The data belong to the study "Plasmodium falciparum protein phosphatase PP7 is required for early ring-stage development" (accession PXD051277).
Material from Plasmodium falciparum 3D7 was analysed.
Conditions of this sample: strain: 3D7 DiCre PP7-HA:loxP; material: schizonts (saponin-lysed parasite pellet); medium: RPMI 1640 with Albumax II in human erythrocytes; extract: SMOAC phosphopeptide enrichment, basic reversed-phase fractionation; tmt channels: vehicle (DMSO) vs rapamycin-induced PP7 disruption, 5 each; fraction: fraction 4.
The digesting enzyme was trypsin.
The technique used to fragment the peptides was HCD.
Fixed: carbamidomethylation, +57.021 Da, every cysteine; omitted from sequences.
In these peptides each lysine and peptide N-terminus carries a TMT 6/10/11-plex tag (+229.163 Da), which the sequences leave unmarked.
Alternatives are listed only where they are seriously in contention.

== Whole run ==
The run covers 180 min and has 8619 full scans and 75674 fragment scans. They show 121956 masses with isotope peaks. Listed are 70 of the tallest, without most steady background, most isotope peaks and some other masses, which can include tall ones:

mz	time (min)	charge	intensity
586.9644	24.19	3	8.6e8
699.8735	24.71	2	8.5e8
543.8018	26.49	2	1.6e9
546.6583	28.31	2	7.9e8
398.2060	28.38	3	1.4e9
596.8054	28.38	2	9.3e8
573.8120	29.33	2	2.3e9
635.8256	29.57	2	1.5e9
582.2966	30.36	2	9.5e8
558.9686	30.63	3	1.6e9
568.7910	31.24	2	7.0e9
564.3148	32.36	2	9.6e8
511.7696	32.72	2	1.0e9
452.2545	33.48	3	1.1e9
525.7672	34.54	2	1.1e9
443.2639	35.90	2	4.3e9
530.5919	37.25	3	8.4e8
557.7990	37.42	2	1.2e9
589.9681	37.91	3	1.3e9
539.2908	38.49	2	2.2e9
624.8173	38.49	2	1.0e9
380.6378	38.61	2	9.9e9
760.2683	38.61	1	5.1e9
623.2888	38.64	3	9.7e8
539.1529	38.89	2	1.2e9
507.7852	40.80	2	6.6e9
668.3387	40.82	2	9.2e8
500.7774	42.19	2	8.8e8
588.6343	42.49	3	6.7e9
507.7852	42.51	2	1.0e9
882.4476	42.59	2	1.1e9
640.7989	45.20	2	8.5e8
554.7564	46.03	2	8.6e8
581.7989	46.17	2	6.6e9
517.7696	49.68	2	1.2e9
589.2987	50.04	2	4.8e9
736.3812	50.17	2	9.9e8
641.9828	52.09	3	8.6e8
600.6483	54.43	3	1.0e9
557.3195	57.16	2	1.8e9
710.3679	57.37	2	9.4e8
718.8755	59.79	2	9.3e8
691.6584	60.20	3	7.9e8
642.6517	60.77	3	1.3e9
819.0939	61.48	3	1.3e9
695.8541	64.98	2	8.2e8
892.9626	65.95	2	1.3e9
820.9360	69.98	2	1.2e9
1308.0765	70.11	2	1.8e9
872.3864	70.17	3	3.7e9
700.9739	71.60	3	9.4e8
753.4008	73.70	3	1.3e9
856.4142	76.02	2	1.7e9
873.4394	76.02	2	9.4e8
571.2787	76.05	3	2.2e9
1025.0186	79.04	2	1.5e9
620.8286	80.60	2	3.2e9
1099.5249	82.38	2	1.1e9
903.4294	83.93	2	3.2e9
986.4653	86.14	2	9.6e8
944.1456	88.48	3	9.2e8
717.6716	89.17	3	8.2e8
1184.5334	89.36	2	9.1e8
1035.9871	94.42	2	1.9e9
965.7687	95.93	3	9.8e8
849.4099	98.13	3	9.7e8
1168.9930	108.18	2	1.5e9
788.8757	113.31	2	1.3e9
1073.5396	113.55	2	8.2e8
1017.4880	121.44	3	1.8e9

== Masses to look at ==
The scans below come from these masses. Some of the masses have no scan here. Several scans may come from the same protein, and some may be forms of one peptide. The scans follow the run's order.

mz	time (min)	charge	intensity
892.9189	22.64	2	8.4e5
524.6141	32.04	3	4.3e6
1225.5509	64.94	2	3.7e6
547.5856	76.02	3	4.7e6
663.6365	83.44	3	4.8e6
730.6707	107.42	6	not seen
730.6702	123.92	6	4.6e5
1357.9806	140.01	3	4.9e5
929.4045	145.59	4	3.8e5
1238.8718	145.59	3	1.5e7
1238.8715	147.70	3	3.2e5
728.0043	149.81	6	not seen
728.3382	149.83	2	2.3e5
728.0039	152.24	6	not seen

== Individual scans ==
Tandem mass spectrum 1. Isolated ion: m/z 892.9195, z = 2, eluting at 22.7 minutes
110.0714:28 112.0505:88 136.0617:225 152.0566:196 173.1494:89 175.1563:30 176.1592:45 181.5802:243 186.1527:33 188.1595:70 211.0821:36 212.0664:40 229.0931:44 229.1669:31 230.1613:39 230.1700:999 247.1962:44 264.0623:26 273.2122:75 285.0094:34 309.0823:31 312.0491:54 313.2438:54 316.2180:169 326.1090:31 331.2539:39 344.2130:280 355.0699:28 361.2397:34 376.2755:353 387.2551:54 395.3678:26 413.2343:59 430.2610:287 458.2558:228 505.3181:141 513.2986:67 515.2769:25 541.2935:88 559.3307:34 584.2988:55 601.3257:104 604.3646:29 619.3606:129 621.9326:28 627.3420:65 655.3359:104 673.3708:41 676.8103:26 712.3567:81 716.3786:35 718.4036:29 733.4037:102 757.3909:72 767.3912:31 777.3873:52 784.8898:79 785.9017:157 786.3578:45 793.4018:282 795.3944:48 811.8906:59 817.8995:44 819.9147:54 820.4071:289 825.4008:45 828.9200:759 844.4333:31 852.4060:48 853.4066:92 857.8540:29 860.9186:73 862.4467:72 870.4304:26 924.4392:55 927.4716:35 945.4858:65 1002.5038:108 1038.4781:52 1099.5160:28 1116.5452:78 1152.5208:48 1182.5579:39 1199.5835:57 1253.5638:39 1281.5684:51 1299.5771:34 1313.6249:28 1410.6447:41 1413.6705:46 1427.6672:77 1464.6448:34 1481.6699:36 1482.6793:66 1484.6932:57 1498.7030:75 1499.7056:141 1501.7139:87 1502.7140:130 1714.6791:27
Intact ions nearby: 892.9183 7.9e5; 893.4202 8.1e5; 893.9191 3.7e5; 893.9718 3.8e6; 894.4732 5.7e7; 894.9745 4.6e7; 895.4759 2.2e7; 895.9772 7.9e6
Annotation:
376.2755  y1 +K
505.3181  y2 +E
619.3606  y3 +N
733.4037  y4 +N
862.4467  y5 +E
344.2130  b1 +N
458.2558  b2 +N
716.3786  y4-NH3
844.4333  y5-H2O
945.4858  y6-CH4SO
1002.5038  y7-CH4SO
1116.5452  y8-CH4SO
541.2935  b3-CH4SO
655.3359  b4-CH4SO
712.3567  b5-CH4SO
316.2180  a1
430.2610  a2
860.9186  p-CH4SO^2+
230.1700  whole tag
Proposed peptide: NNM[Oxidation]NGM[Oxidation]ENNEK
Certainty: high, 99%
Runners-up: nothing close

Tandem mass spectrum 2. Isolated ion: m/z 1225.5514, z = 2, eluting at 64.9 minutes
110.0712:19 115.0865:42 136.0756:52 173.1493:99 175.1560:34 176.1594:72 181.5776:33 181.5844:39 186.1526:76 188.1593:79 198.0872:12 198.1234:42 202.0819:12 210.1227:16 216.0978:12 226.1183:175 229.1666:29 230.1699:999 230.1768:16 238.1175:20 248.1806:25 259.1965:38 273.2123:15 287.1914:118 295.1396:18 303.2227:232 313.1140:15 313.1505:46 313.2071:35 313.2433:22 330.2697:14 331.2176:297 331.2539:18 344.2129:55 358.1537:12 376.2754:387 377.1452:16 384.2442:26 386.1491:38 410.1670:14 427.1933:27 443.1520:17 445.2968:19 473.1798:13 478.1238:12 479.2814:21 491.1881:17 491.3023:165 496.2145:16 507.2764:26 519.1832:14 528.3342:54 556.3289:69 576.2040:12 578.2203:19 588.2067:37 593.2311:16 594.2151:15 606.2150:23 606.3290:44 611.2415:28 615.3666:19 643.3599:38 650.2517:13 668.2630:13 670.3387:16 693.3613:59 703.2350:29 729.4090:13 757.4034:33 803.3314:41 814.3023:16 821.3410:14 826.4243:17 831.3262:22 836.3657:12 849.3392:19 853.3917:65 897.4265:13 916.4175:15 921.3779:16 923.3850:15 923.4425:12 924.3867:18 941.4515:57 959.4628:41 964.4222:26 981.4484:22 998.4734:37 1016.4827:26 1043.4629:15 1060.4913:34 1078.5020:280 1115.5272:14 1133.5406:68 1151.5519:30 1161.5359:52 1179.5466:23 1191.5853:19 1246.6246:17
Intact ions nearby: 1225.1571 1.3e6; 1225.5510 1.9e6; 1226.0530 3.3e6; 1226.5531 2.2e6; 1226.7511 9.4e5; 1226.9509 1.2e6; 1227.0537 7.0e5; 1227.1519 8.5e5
Annotation:
376.2754  y1 +K
491.3023  y2 +D
606.3290  y3 +D
693.3613  y4 +S
853.3917  y5 +C
981.4484  y6 +Q
1078.5020  y7 +P
1191.5853  y8 +I
331.2176  b1 +T
556.3289  b3 +PQ
643.3599  b4 +S
757.4034  b5 +N
836.3657  y5-NH3
964.4222  y6-NH3
1060.4913  y7-H2O
826.4243  b6-H3PO4
941.4515  b7-H3PO4
998.4734  b8-H3PO4
1161.5359  b9-H3PO4
303.2227  a1
528.3342  a3
615.3666  a4
729.4090  a5
295.1396  internal PQS-H2O
313.1505  internal PQS
386.1491  internal PQC
427.1933  internal PQSN
473.1798  internal PQCS
478.1238  internal CSDD
588.2067  internal PQCSD
703.2350  internal PQCSDD
136.0756  immonium Y
230.1699  whole tag
Proposed peptide: TPQSNS[Phospho]DGYIPQCSDDK
Certainty: medium, 70%
Runners-up: TPQSNSDGY[Phospho]IPQCSDDK (very low, 30%)

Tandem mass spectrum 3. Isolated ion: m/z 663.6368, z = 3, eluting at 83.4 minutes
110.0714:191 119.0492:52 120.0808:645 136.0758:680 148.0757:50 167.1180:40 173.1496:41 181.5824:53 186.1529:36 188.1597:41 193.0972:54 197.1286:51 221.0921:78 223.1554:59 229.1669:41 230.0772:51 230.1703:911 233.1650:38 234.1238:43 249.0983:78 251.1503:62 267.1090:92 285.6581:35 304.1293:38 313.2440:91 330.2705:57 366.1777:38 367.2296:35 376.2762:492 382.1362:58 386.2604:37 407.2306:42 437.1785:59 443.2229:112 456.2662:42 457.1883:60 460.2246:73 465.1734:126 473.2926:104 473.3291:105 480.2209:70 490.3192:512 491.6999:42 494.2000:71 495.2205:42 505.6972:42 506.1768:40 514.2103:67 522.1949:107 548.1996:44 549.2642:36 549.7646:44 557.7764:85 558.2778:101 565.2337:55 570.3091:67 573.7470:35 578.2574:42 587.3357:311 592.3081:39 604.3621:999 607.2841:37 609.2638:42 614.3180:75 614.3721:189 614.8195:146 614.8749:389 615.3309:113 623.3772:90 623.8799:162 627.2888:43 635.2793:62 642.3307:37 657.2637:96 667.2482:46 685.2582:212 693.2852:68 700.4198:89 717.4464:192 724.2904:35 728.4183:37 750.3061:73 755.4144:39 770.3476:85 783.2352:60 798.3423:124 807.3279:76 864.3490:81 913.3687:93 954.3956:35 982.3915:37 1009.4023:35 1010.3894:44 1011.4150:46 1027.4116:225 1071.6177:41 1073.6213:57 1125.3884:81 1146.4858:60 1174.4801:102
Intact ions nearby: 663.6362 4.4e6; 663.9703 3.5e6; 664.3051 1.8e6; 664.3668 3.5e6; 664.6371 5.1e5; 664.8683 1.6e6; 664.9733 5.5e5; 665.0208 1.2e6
Annotation: none made
Proposed peptide: unassigned

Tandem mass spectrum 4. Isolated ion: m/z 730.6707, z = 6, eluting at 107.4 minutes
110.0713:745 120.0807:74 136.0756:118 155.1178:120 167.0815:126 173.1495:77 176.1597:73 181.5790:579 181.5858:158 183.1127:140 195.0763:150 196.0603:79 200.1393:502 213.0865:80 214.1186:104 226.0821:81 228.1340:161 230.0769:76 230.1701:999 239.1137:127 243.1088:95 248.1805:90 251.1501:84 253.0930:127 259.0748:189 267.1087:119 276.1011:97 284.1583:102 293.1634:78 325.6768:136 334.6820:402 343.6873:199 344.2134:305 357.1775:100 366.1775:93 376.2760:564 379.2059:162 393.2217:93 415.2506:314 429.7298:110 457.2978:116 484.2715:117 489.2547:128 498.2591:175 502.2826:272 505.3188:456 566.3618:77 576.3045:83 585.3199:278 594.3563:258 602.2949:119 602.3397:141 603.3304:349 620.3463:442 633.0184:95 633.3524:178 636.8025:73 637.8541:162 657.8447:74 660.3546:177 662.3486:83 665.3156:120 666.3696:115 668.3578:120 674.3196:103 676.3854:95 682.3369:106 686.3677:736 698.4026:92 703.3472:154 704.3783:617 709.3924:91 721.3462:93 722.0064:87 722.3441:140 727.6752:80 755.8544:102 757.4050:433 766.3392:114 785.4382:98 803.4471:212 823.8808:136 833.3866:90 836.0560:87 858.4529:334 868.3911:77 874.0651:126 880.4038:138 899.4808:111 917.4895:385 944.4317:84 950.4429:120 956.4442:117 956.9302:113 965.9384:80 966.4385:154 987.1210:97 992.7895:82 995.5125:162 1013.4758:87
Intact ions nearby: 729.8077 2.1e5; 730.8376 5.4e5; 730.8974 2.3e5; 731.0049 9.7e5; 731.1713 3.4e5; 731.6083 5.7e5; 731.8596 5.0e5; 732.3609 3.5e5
Annotation:
376.2760  y1 +K
505.3188  y2 +E
620.3463  y3 +D
757.4050  y4 +H
379.2059  y4^2+
858.4529  y5 +T
429.7298  y5^2+
995.5125  y6 +H
498.2591  y6^2+
576.3045  y8^2+ +GV
344.2134  b1 +N
415.2506  b2 +A
502.2826  b3 +S
603.3304  b4 +T
704.3783  b5 +T
803.4471  b6 +V
917.4895  b7 +N
602.3397  y3-H2O
489.2547  y6-H2O^2+
823.8808  y12-H3PO4^2+
956.9302  y14-H3PO4^2+
1013.4758  y15-H3PO4^2+
484.2715  b3-H2O
585.3199  b4-H2O
686.3677  b5-H2O
785.4382  b6-H2O
899.4808  b7-H2O
676.3854  a5
727.6752  p-H2O^6+
200.1393  internal NI-CO
214.1186  internal VN
228.1340  internal NI
230.0769  internal DN
239.1137  internal HT
243.1088  internal QN
251.1501  internal HI
253.0930  internal DH
267.1087  internal HE
276.1011  internal M[Oxidation]Q
357.1775  internal NIE
366.1775  internal IDH
110.0713  immonium H
230.1701  whole tag
Proposed peptide: NASTTVNIEM[Oxidation]QNIDNIDHIHEHS[Phospho]CEGVHTHDEK
Certainty: high, 99%
Runners-up: nothing close

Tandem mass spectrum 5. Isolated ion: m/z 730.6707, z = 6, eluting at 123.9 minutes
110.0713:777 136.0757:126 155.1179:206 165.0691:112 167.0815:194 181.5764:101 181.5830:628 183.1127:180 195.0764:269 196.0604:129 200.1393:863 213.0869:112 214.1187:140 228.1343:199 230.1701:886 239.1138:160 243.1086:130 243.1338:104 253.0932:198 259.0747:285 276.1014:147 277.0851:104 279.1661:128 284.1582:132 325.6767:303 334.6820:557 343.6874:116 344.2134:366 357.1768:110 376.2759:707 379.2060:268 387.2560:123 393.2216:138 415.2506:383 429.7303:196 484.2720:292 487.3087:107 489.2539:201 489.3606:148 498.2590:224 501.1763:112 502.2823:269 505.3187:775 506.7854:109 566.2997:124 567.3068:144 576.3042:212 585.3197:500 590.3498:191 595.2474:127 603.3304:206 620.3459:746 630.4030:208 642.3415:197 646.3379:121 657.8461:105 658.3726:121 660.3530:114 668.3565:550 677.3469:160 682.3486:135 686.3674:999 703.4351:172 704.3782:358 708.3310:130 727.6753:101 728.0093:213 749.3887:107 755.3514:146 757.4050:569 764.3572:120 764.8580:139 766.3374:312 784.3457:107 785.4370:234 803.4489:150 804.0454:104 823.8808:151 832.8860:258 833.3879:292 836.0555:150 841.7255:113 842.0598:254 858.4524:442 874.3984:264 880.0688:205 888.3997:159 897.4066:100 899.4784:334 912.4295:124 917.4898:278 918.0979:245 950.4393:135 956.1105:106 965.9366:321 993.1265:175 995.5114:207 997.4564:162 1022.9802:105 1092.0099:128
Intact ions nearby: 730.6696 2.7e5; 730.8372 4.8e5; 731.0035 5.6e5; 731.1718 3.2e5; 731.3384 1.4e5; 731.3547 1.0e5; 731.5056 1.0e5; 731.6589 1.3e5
The same precursor as scan 4, but 16 min later. A modification may sit on another residue here, which would move the fragments between the two sites. The peaks in common include that scan's y3, y4, y4^2+, y5, y5^2+, y6, y6^2+ and y8^2+.
Annotation:
376.2759  y1 +K
505.3187  y2 +E
620.3459  y3 +D
757.4050  y4 +H
379.2060  y4^2+
858.4524  y5 +T
429.7303  y5^2+
995.5114  y6 +H
498.2590  y6^2+
576.3042  y8^2+ +GV
764.3572  y11^2+ +SCE
832.8860  y12^2+ +H
897.4066  y13^2+ +E
965.9366  y14^2+ +H
727.6753  y16^3+ +HI
841.7255  y19^3+ +NID
880.0688  y20^3+ +D
344.2134  b1 +N
415.2506  b2 +A
502.2823  b3 +S
603.3304  b4 +T
784.3457  b5 +T[Phospho]
997.4564  b7 +VN
487.3087  y2-H2O
489.2539  y6-H2O^2+
755.3514  y11-H2O^2+
823.8808  y12-H2O^2+
888.3997  y13-H2O^2+
484.2720  b3-H2O
585.3197  b4-H2O
686.3674  b5-H3PO4
766.3374  b5-H2O
785.4370  b6-H3PO4
899.4784  b7-H3PO4
387.2560  a2
200.1393  internal NI-CO
214.1187  internal VN
228.1343  internal NI
239.1138  internal HT
243.1086  internal QN
243.1338  internal IE
253.0932  internal DH
259.0747  internal EM[Oxidation]-H2O
276.1014  internal M[Oxidation]Q
277.0851  internal EM[Oxidation]
357.1768  internal NIE
110.0713  immonium H
230.1701  whole tag
728.0093  y16^3+ 13C
764.8580  y11^2+ 13C
833.3879  y12^2+ 13C
842.0598  y19^3+ 13C
Proposed peptide: NASTT[Phospho]VNIEM[Oxidation]QNIDNIDHIHEHSCEGVHTHDEK
Certainty: medium, 65%
Runners-up: NAST[Phospho]TVNIEM[Oxidation]QNIDNIDHIHEHSCEGVHTHDEK (very low, 15%); NAS[Phospho]TTVNIEM[Oxidation]QNIDNIDHIHEHSCEGVHTHDEK (very low, 15%)

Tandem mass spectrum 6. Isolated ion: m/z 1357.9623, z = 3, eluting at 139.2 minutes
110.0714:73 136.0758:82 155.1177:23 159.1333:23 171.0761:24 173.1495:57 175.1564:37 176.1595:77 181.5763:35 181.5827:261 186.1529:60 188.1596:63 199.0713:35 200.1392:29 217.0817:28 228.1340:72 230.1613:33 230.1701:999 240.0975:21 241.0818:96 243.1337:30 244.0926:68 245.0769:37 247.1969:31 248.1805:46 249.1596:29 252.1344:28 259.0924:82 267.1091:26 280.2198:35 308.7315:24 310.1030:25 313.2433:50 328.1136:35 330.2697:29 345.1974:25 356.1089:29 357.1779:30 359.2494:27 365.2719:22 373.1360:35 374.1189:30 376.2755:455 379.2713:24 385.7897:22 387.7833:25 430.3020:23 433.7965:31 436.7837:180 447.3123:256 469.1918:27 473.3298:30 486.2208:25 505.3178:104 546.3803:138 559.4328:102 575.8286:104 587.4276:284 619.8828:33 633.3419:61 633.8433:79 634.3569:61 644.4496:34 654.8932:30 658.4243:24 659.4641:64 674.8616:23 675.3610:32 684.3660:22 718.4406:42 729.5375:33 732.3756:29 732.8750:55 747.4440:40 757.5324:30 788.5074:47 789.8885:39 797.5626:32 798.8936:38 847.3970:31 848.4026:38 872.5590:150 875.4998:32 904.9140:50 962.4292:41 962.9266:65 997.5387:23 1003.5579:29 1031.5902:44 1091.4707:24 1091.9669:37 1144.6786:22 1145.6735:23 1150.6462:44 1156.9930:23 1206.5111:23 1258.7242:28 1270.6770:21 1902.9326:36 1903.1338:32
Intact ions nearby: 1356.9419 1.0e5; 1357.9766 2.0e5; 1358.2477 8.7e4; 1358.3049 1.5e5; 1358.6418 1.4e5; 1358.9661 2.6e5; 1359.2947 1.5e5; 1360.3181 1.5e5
Annotation:
376.2755  y1 +K
447.3123  y2 +A
546.3803  y3 +V
659.4641  y4 +L
788.5074  y5 +E
1031.5902  y7 +NE
1144.6786  y8 +L
1258.7242  y9 +N
587.4276  b1 +K
644.4496  b2 +G
757.5324  b3 +L
379.2713  b3^2+
872.5590  b4 +D
436.7837  b4^2+
1150.6462  b6 +YD
575.8286  b6^2+
633.3419  b7^2+ +D
359.2494  y1-NH3
674.8616  b8-H3PO4^2+
732.3756  b9-H3PO4^2+
789.8885  b10-H3PO4^2+
847.3970  b11-H3PO4^2+
904.9140  b12-H3PO4^2+
962.4292  b13-H3PO4^2+
1091.4707  b15-H3PO4^2+
559.4328  a1
729.5375  a3
356.1089  internal DEE-H2O
357.1779  internal LNE
373.1360  internal NEE
374.1189  internal DEE
486.2208  internal LNEE
136.0758  immonium Y
230.1701  whole tag
633.8433  b7^2+ 13C
675.3610  b8-H3PO4^2+ 13C
962.9266  b13-H3PO4^2+ 13C
1091.9669  b15-H3PO4^2+ 13C
1145.6735  y8 13C
Proposed peptide: KGLDYDDT[Phospho]DDDDDEEEEYINLNEELVAK
Certainty: high, 99%
Runners-up: nothing close

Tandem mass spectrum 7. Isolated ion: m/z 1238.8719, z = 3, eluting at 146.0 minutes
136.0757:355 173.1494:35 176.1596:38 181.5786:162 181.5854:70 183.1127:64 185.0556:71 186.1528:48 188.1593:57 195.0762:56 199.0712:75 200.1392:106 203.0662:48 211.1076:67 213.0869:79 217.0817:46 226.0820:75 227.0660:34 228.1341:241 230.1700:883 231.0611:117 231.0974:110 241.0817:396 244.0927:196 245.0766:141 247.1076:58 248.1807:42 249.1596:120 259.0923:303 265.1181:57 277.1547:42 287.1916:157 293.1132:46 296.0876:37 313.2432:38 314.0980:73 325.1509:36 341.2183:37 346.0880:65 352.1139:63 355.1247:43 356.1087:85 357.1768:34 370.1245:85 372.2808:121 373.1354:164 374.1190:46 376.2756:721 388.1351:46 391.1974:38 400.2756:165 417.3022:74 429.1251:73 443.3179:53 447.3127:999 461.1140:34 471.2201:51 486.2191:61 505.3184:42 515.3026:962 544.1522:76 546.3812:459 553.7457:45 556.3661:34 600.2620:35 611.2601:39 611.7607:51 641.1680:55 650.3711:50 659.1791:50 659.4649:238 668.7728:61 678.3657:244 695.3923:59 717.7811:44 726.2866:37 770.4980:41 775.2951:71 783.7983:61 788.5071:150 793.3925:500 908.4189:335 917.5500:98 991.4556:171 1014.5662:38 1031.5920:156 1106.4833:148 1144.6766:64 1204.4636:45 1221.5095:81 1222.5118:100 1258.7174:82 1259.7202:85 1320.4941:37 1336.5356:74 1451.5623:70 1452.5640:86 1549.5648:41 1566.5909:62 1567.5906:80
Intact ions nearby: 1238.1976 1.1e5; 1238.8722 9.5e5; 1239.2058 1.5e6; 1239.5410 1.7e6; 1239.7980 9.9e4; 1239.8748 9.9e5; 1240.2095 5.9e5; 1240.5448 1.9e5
Compared with scan 6, this peptide measures about 357.27 Da lighter. Shared peaks include that scan's y1, y2, y3, y4, y5, y7, y8 and y9. Moved by the same mass: scan 6's b6 to 793.3925 (b5 here).
Annotation:
376.2756  y1 +K
447.3127  y2 +A
546.3812  y3 +V
659.4649  y4 +L
788.5071  y5 +E
917.5500  y6 +E
1031.5920  y7 +N
1144.6766  y8 +L
1258.7174  y9 +N
287.1916  b1 +G
400.2756  b2 +L
515.3026  b3 +D
678.3657  b4 +Y
793.3925  b5 +D
908.4189  b6 +D
1204.4636  b8 +T[Phospho]D
770.4980  y5-H2O
1014.5662  y7-NH3
991.4556  b7-H3PO4
1106.4833  b8-H3PO4
1221.5095  b9-H3PO4
1336.5356  b10-H3PO4
1451.5623  b11-H3PO4
1566.5909  b12-H3PO4
372.2808  a2
650.3711  a4
200.1392  internal IN-CO
203.0662  internal DD-CO
217.0817  internal DE-CO
226.0820  internal NE-H2O
227.0660  internal DE-H2O
228.1341  internal IN
231.0611  internal DD
231.0974  internal EE-CO
241.0817  internal EE-H2O
244.0927  internal NE
245.0766  internal DE
249.1596  internal YI-CO
259.0923  internal EE
265.1181  internal EY-CO
277.1547  internal YI
293.1132  internal EY
341.2183  internal INL
346.0880  internal DDD
355.1247  internal NEE-H2O
356.1087  internal DEE-H2O
357.1768  internal LNE
370.1245  internal EEE-H2O
373.1354  internal NEE
374.1190  internal DEE
388.1351  internal EEE
391.1974  internal YIN
461.1140  internal DDDD
471.2201  internal NLNE
486.2191  internal LNEE
136.0757  immonium Y
230.1700  whole tag
1222.5118  b9-H3PO4 13C
1259.7202  y9 13C
1452.5640  b11-H3PO4 13C
1567.5906  b12-H3PO4 13C
Proposed peptide: GLDYDDT[Phospho]DDDDDEEEEYINLNEELVAK
Certainty: high, 99%
Runners-up: nothing close

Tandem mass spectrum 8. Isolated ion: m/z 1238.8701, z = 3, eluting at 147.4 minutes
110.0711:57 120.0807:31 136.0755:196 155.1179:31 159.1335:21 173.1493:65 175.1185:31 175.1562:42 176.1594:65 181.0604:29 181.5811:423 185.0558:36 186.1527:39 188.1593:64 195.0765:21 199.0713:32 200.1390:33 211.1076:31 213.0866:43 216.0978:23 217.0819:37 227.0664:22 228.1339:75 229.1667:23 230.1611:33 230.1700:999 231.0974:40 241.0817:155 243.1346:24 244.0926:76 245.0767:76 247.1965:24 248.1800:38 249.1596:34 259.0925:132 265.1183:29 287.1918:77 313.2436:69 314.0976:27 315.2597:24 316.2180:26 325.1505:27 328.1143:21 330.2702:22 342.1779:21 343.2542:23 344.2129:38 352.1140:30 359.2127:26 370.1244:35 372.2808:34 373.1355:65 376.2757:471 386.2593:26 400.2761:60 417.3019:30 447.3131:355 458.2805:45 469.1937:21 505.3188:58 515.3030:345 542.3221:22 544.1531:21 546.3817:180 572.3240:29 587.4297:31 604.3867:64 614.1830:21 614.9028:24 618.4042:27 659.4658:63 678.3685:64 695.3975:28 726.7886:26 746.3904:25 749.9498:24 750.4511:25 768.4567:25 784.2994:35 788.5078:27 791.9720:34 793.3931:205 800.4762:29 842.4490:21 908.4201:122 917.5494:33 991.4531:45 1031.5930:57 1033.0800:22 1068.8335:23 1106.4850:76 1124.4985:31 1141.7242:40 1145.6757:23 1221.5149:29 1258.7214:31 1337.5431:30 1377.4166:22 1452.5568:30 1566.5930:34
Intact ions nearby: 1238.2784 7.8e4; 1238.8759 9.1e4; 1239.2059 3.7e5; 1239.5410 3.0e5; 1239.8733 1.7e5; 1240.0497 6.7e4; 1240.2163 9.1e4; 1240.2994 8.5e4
Same precursor as scan 7. Shared peaks include that scan's y1, y2, y3, y4, y5, y6, y7 and y9.
Annotation:
376.2757  y1 +K
447.3131  y2 +A
546.3817  y3 +V
659.4658  y4 +L
788.5078  y5 +E
917.5494  y6 +E
1031.5930  y7 +N
1258.7214  y9 +NL
287.1918  b1 +G
400.2761  b2 +L
515.3030  b3 +D
678.3685  b4 +Y
793.3931  b5 +D
908.4201  b6 +D
991.4531  b7-H3PO4
1106.4850  b8-H3PO4
1221.5149  b9-H3PO4
1566.5930  b12-H3PO4
372.2808  a2
342.1779  internal NLN
373.1355  internal NEE
136.0755  immonium Y
230.1700  whole tag
Proposed peptide: GLDYDDT[Phospho]DDDDDEEEEYINLNEELVAK
Certainty: low, 50%
Runners-up: GLDYDDTDDDDDEEEEY[Phospho]INLNEELVAK (low, 45%)

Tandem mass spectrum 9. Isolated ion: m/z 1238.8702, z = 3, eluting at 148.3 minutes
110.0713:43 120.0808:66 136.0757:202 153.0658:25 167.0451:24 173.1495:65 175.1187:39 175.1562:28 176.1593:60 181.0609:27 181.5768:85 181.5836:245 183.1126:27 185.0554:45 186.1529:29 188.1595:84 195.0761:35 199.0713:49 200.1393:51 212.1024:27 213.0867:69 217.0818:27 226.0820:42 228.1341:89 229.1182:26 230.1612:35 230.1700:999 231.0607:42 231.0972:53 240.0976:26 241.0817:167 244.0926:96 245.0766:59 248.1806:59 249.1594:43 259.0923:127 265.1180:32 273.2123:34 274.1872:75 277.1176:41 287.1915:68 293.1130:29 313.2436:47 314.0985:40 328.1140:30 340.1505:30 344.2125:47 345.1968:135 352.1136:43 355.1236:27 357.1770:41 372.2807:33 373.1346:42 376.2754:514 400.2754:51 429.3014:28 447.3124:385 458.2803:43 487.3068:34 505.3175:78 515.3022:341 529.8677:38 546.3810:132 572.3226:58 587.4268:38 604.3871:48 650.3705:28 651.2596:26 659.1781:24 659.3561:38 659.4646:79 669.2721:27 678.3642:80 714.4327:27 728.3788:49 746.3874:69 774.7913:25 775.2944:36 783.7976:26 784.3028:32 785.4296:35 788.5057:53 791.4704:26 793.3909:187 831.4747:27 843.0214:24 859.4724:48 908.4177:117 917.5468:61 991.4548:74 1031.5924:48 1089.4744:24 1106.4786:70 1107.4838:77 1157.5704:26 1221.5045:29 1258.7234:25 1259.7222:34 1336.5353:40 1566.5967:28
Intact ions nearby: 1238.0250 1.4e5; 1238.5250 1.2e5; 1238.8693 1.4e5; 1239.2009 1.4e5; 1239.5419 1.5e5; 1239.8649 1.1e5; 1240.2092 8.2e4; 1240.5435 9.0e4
Same precursor as scan 7, but 2 min later. The peaks in common include that scan's y1, y2, y3, y4, y5, y6, y7 and y9.
Annotation:
376.2754  y1 +K
447.3124  y2 +A
546.3810  y3 +V
659.4646  y4 +L
788.5057  y5 +E
917.5468  y6 +E
1031.5924  y7 +N
1258.7234  y9 +NL
287.1915  b1 +G
400.2754  b2 +L
515.3022  b3 +D
678.3642  b4 +Y
793.3909  b5 +D
908.4177  b6 +D
429.3014  y2-H2O
991.4548  b7-H3PO4
1106.4786  b8-H3PO4
1221.5045  b9-H3PO4
1336.5353  b10-H3PO4
1566.5967  b12-H3PO4
372.2807  a2
487.3068  a3
650.3705  a4
355.1236  internal NEE-H2O
357.1770  internal LNE
373.1346  internal NEE
136.0757  immonium Y
230.1700  whole tag
1107.4838  b8-H3PO4 13C
1259.7222  y9 13C
Proposed peptide: GLDYDDT[Phospho]DDDDDEEEEYINLNEELVAK
Certainty: high, 99%
Runners-up: nothing close

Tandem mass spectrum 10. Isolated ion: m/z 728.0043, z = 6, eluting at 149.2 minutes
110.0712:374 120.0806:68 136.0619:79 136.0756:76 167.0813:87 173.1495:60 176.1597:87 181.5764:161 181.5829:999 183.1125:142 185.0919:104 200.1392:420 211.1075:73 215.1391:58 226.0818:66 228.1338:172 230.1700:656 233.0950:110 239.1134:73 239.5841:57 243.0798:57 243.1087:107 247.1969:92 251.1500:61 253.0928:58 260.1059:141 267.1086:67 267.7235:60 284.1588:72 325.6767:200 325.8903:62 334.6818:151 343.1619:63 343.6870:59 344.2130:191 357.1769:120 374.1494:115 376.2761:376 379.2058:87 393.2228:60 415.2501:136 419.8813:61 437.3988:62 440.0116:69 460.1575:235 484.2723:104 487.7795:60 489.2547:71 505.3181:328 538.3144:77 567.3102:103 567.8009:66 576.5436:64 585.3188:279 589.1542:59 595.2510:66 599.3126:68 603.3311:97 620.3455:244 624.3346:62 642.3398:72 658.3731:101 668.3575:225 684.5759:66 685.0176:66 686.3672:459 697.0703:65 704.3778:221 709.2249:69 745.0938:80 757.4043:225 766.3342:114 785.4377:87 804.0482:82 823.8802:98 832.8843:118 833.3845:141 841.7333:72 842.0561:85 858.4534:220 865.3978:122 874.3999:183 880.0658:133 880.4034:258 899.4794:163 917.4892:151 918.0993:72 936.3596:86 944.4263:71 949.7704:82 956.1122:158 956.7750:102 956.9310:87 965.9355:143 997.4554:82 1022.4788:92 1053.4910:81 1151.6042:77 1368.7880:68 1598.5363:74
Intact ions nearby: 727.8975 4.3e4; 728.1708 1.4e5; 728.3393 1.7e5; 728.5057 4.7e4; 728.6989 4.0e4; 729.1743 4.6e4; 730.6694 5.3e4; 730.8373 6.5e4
Against scan 4, the neutral mass is about 16.00 Da lighter. Shared peaks include that scan's b1, b2, y1, y2, y3, y4, y4^2+ and y5.
Annotation:
376.2761  y1 +K
505.3181  y2 +E
620.3455  y3 +D
757.4043  y4 +H
379.2058  y4^2+
858.4534  y5 +T
1151.6042  y8 +GVH
832.8843  y12^2+
965.9355  y14^2+ +HE
1022.4788  y15^2+ +I
841.7333  y19^3+
880.0658  y20^3+ +D
344.2130  b1 +N
415.2501  b2 +A
997.4554  b7
489.2547  y6-H2O^2+
823.8802  y12-H2O^2+
956.9310  y14-H2O^2+
484.2723  b3-H3PO4
585.3188  b4-H3PO4
686.3672  b5-H3PO4
766.3342  b5-H2O
785.4377  b6-H3PO4
865.3978  b6-H2O
899.4794  b7-H3PO4
343.1619  internal NID
357.1769  internal NIE
374.1494  internal MQN
110.0712  immonium H
230.1700  whole tag
833.3845  y12^2+ 13C
880.4034  y20^3+ 13C
Proposed peptide: NAS[Phospho]TTVNIEMQNIDNIDHIHEHSCEGVHTHDEK
Certainty: medium, 75%
Runners-up: NASTT[Phospho]VNIEMQNIDNIDHIHEHSCEGVHTHDEK (very low, 15%); NAST[Phospho]TVNIEMQNIDNIDHIHEHSCEGVHTHDEK (very low, 10%)

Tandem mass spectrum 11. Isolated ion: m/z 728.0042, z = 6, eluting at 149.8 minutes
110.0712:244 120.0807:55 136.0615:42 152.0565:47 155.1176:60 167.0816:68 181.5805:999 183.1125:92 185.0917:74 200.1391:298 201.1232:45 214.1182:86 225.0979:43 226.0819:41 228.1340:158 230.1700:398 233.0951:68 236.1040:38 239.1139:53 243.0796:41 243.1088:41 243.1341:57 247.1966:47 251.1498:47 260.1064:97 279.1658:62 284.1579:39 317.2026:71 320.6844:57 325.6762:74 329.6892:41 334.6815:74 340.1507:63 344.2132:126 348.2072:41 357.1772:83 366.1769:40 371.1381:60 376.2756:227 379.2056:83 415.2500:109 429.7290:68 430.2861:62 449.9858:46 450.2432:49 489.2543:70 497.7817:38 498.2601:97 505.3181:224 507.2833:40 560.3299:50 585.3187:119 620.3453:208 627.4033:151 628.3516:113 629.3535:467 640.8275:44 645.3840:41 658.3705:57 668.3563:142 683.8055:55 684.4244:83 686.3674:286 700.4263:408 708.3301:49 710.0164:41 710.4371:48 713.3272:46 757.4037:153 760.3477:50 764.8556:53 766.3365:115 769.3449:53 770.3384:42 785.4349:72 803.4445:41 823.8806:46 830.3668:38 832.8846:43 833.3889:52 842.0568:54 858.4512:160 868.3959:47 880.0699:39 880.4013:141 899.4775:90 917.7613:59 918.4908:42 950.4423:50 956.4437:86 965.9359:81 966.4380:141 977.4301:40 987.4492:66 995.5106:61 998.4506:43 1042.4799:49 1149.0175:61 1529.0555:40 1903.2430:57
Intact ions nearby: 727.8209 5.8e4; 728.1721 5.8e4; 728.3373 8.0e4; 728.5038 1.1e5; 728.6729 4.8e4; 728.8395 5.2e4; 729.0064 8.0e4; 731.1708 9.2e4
Compared with scan 4, this peptide measures about 16.00 Da lighter. Shared peaks include scan 4's y2, y3, y4, y4^2+, y5, y5^2+, y6 and y6^2+.
Annotation:
376.2756  y1 +K
505.3181  y2 +E
620.3453  y3 +D
757.4037  y4 +H
379.2056  y4^2+
858.4512  y5 +T
429.7290  y5^2+
995.5106  y6 +H
498.2601  y6^2+
640.8275  y9^2+ +EGV
832.8846  y12^2+ +HSC
965.9359  y14^2+ +HE
880.0699  y20^3+
917.7613  y21^3+ +I
344.2132  b1 +N
415.2500  b2 +A
489.2543  y6-H2O^2+
823.8806  y12-H2O^2+
585.3187  b4-H3PO4
686.3674  b5-H3PO4
766.3365  b5-H2O
785.4349  b6-H3PO4
899.4775  b7-H3PO4
357.1772  internal NIE
366.1769  internal IDH
110.0712  immonium H
230.1700  whole tag
833.3889  y12^2+ 13C
966.4380  y14^2+ 13C
Proposed peptide: NAS[Phospho]TTVNIEMQNIDNIDHIHEHSCEGVHTHDEK
Certainty: low, 55%
Runners-up: NAST[Phospho]TVNIEMQNIDNIDHIHEHSCEGVHTHDEK (very low, 30%); NASTT[Phospho]VNIEMQNIDNIDHIHEHSCEGVHTHDEK (very low, 15%)

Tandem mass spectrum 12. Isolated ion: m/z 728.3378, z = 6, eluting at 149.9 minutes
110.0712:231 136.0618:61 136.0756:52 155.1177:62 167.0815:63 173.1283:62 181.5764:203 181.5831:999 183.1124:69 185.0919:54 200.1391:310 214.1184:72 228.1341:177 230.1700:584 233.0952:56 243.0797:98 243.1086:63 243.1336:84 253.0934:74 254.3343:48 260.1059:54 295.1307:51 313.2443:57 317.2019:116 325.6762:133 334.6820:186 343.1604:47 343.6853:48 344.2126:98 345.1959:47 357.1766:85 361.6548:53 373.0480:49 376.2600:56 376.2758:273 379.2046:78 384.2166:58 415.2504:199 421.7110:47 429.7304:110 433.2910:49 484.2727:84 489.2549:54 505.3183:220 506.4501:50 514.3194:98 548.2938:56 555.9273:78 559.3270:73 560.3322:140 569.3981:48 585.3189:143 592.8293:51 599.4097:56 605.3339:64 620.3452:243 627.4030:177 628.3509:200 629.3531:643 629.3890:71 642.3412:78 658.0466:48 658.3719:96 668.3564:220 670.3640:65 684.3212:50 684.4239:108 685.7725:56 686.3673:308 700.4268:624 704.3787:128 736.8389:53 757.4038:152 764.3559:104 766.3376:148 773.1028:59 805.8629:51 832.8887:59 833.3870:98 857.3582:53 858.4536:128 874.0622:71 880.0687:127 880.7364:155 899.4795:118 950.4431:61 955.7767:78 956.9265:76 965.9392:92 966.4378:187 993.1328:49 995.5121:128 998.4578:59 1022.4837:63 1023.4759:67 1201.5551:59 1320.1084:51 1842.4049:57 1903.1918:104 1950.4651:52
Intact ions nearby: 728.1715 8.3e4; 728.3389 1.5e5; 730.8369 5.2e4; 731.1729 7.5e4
Annotation:
376.2758  y1 +K
505.3183  y2 +E
620.3452  y3 +D
757.4038  y4 +H
379.2046  y4^2+
858.4536  y5 +T
429.7304  y5^2+
995.5121  y6 +H
764.3559  y11^2+
832.8887  y12^2+ +H
965.9392  y14^2+ +HE
1022.4837  y15^2+ +I
880.0687  y20^3+
955.7767  y22^3+ +NI
998.4578  y23^3+ +Q
344.2126  b1 +N
415.2504  b2 +A
489.2549  y6-H2O^2+
956.9265  y14-H2O^2+
484.2727  b3-H3PO4
585.3189  b4-H3PO4
686.3673  b5-H3PO4
766.3376  b5-H2O
899.4795  b7-H3PO4
343.1604  internal NID
357.1766  internal NIE
110.0712  immonium H
230.1700  whole tag
833.3870  y12^2+ 13C
966.4378  y14^2+ 13C
Proposed peptide: NAS[Phospho]TTVNIEMQNIDNIDHIHEHSCEGVHTHDEK isolated at M+2
Certainty: medium, 70%
Runners-up: NAS[Phospho]TTVNIEMQNIDN[Deamidated]IDHIHEHSCEGVHTHDEK isolated at M+1 (very low, 10%); NAST[Phospho]TVNIEMQNIDNIDHIHEHSCEGVHTHDEK isolated at M+2 (very low, 5%); NAS[Phospho]TTVNIEMQN[Deamidated]IDNIDHIHEHSCEGVHTHDEK isolated at M+1 (very low, 5%)

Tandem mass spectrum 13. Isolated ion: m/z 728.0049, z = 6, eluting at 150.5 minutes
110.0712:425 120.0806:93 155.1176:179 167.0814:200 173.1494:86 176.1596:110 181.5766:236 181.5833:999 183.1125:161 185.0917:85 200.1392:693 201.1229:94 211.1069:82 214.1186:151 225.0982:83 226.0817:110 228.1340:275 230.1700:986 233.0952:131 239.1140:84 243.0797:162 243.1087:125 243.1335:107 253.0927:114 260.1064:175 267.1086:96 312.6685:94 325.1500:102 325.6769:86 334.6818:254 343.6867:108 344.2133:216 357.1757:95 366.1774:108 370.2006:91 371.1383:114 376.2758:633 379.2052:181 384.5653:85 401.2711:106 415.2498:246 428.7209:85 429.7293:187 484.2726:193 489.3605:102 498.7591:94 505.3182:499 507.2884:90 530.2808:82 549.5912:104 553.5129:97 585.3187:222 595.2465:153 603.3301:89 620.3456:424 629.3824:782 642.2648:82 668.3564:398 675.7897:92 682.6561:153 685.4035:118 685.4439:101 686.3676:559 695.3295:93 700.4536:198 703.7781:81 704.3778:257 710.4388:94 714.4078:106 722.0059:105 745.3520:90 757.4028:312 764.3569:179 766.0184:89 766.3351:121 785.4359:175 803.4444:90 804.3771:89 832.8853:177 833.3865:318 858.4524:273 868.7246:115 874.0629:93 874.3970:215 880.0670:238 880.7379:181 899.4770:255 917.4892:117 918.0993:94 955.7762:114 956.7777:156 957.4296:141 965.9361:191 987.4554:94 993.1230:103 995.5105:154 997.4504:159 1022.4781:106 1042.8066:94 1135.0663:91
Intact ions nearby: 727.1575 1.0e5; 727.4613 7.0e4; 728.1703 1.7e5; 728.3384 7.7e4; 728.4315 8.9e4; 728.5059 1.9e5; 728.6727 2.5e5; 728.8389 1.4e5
Against scan 4, the neutral mass is about 15.99 Da lighter. The peaks in common include scan 4's y1, y2, y3, y4, y4^2+, y5, y5^2+ and y6.
Annotation:
376.2758  y1 +K
505.3182  y2 +E
620.3456  y3 +D
757.4028  y4 +H
379.2052  y4^2+
858.4524  y5 +T
429.7293  y5^2+
995.5105  y6 +H
764.3569  y11^2+
832.8853  y12^2+ +H
965.9361  y14^2+ +HE
1022.4781  y15^2+ +I
766.0184  y17^3+ +DH
880.0670  y20^3+ +DNI
955.7762  y22^3+ +NI
344.2133  b1 +N
415.2498  b2 +A
997.4504  b7
370.2006  y4-H2O^2+
957.4296  y14-NH3^2+
484.2726  b3-H3PO4
585.3187  b4-H3PO4
686.3676  b5-H3PO4
766.3351  b5-H2O
785.4359  b6-H3PO4
899.4770  b7-H3PO4
357.1757  internal NIE
366.1774  internal IDH
110.0712  immonium H
230.1700  whole tag
833.3865  y12^2+ 13C
Proposed peptide: NAS[Phospho]TTVNIEMQNIDNIDHIHEHSCEGVHTHDEK
Certainty: medium, 75%
Runners-up: NASTT[Phospho]VNIEMQNIDNIDHIHEHSCEGVHTHDEK (very low, 20%)

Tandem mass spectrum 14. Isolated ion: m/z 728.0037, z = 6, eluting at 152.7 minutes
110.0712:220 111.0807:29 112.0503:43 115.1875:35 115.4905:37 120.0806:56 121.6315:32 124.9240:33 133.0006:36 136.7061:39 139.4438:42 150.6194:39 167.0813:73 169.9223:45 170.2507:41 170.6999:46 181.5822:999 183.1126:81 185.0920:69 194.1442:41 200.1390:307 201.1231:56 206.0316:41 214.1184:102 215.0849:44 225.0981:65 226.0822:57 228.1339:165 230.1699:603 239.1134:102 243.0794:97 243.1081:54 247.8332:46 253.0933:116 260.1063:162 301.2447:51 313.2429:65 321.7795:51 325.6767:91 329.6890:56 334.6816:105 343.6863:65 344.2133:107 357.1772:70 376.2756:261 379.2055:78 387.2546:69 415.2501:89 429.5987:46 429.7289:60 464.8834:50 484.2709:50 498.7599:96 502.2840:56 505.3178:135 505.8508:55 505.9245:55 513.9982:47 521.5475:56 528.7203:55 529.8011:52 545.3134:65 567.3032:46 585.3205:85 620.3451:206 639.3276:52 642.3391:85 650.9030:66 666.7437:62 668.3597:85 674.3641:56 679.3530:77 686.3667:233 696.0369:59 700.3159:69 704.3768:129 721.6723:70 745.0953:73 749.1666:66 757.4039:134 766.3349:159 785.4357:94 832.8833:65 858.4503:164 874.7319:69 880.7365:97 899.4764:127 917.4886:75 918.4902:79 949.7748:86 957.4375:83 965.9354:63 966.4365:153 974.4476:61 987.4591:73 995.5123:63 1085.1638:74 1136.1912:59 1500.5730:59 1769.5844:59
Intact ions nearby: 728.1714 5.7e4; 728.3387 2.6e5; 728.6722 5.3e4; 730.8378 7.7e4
Annotation:
376.2756  y1 +K
505.3178  y2 +E
620.3451  y3 +D
757.4039  y4 +H
379.2055  y4^2+
858.4503  y5 +T
429.7289  y5^2+
995.5123  y6 +H
832.8833  y12^2+
965.9354  y14^2+ +HE
1085.1638  y25^3+
344.2133  b1 +N
415.2501  b2 +A
502.2840  b3 +S
567.3032  y8-H2O^2+
484.2709  b3-H2O
585.3205  b4-H3PO4
686.3667  b5-H3PO4
766.3349  b5-H2O
785.4357  b6-H3PO4
899.4764  b7-H3PO4
387.2546  a2
357.1772  internal NIE
110.0712  immonium H
230.1699  whole tag
Proposed peptide: NAST[Phospho]TVNIEMQNIDNIDHIHEHSCEGVHTHDEK
Certainty: low, 45%
Runners-up: NAS[Phospho]TTVNIEMQNIDNIDHIHEHSCEGVHTHDEK (very low, 30%); NASTT[Phospho]VNIEMQNIDNIDHIHEHSCEGVHTHDEK (very low, 20%)

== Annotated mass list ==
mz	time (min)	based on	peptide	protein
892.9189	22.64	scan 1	NNM[Oxidation]NGM[Oxidation]ENNEK	Tudor staphylococcal nuclease (Q8II01)
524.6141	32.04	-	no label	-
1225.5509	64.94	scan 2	TPQSNS[Phospho]DGYIPQCSDDK (site uncertain)	Tudor staphylococcal nuclease (Q8II01)
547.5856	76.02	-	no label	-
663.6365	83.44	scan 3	no label	-
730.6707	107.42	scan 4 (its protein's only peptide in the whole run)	NASTTVNIEM[Oxidation]QNIDNIDHIHEHS[Phospho]CEGVHTHDEK	ZIP1 (rests on one peptide)
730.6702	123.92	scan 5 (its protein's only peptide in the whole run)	NASTT[Phospho]VNIEM[Oxidation]QNIDNIDHIHEHSCEGVHTHDEK (site uncertain)	ZIP1 (rests on one peptide)
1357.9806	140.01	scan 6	KGLDYDDT[Phospho]DDDDDEEEEYINLNEELVAK	Tudor staphylococcal nuclease (Q8II01)
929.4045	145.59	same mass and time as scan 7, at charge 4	GLDYDDT[Phospho]DDDDDEEEEYINLNEELVAK	Tudor staphylococcal nuclease (Q8II01)
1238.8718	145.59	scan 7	GLDYDDT[Phospho]DDDDDEEEEYINLNEELVAK	Tudor staphylococcal nuclease (Q8II01)
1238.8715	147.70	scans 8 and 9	GLDYDDT[Phospho]DDDDDEEEEYINLNEELVAK	Tudor staphylococcal nuclease (Q8II01)
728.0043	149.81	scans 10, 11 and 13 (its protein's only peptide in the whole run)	NAS[Phospho]TTVNIEMQNIDNIDHIHEHSCEGVHTHDEK (site uncertain)	ZIP1 (rests on one peptide)
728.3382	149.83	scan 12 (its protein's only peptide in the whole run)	NAS[Phospho]TTVNIEMQNIDNIDHIHEHSCEGVHTHDEK isolated at M+2 (modification uncertain)	ZIP1 (rests on one peptide)
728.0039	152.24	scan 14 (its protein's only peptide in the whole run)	NAST[Phospho]TVNIEMQNIDNIDHIHEHSCEGVHTHDEK (site uncertain)	ZIP1 (rests on one peptide)

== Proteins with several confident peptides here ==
- Scans 1, 2, 6, 7, 8 and 9: 4 peptides of Tudor staphylococcal nuclease (PF3D7_1136300, Q8II01). These scans cover residues 478-494, 588-615 and 737-747 of its 1098 residues.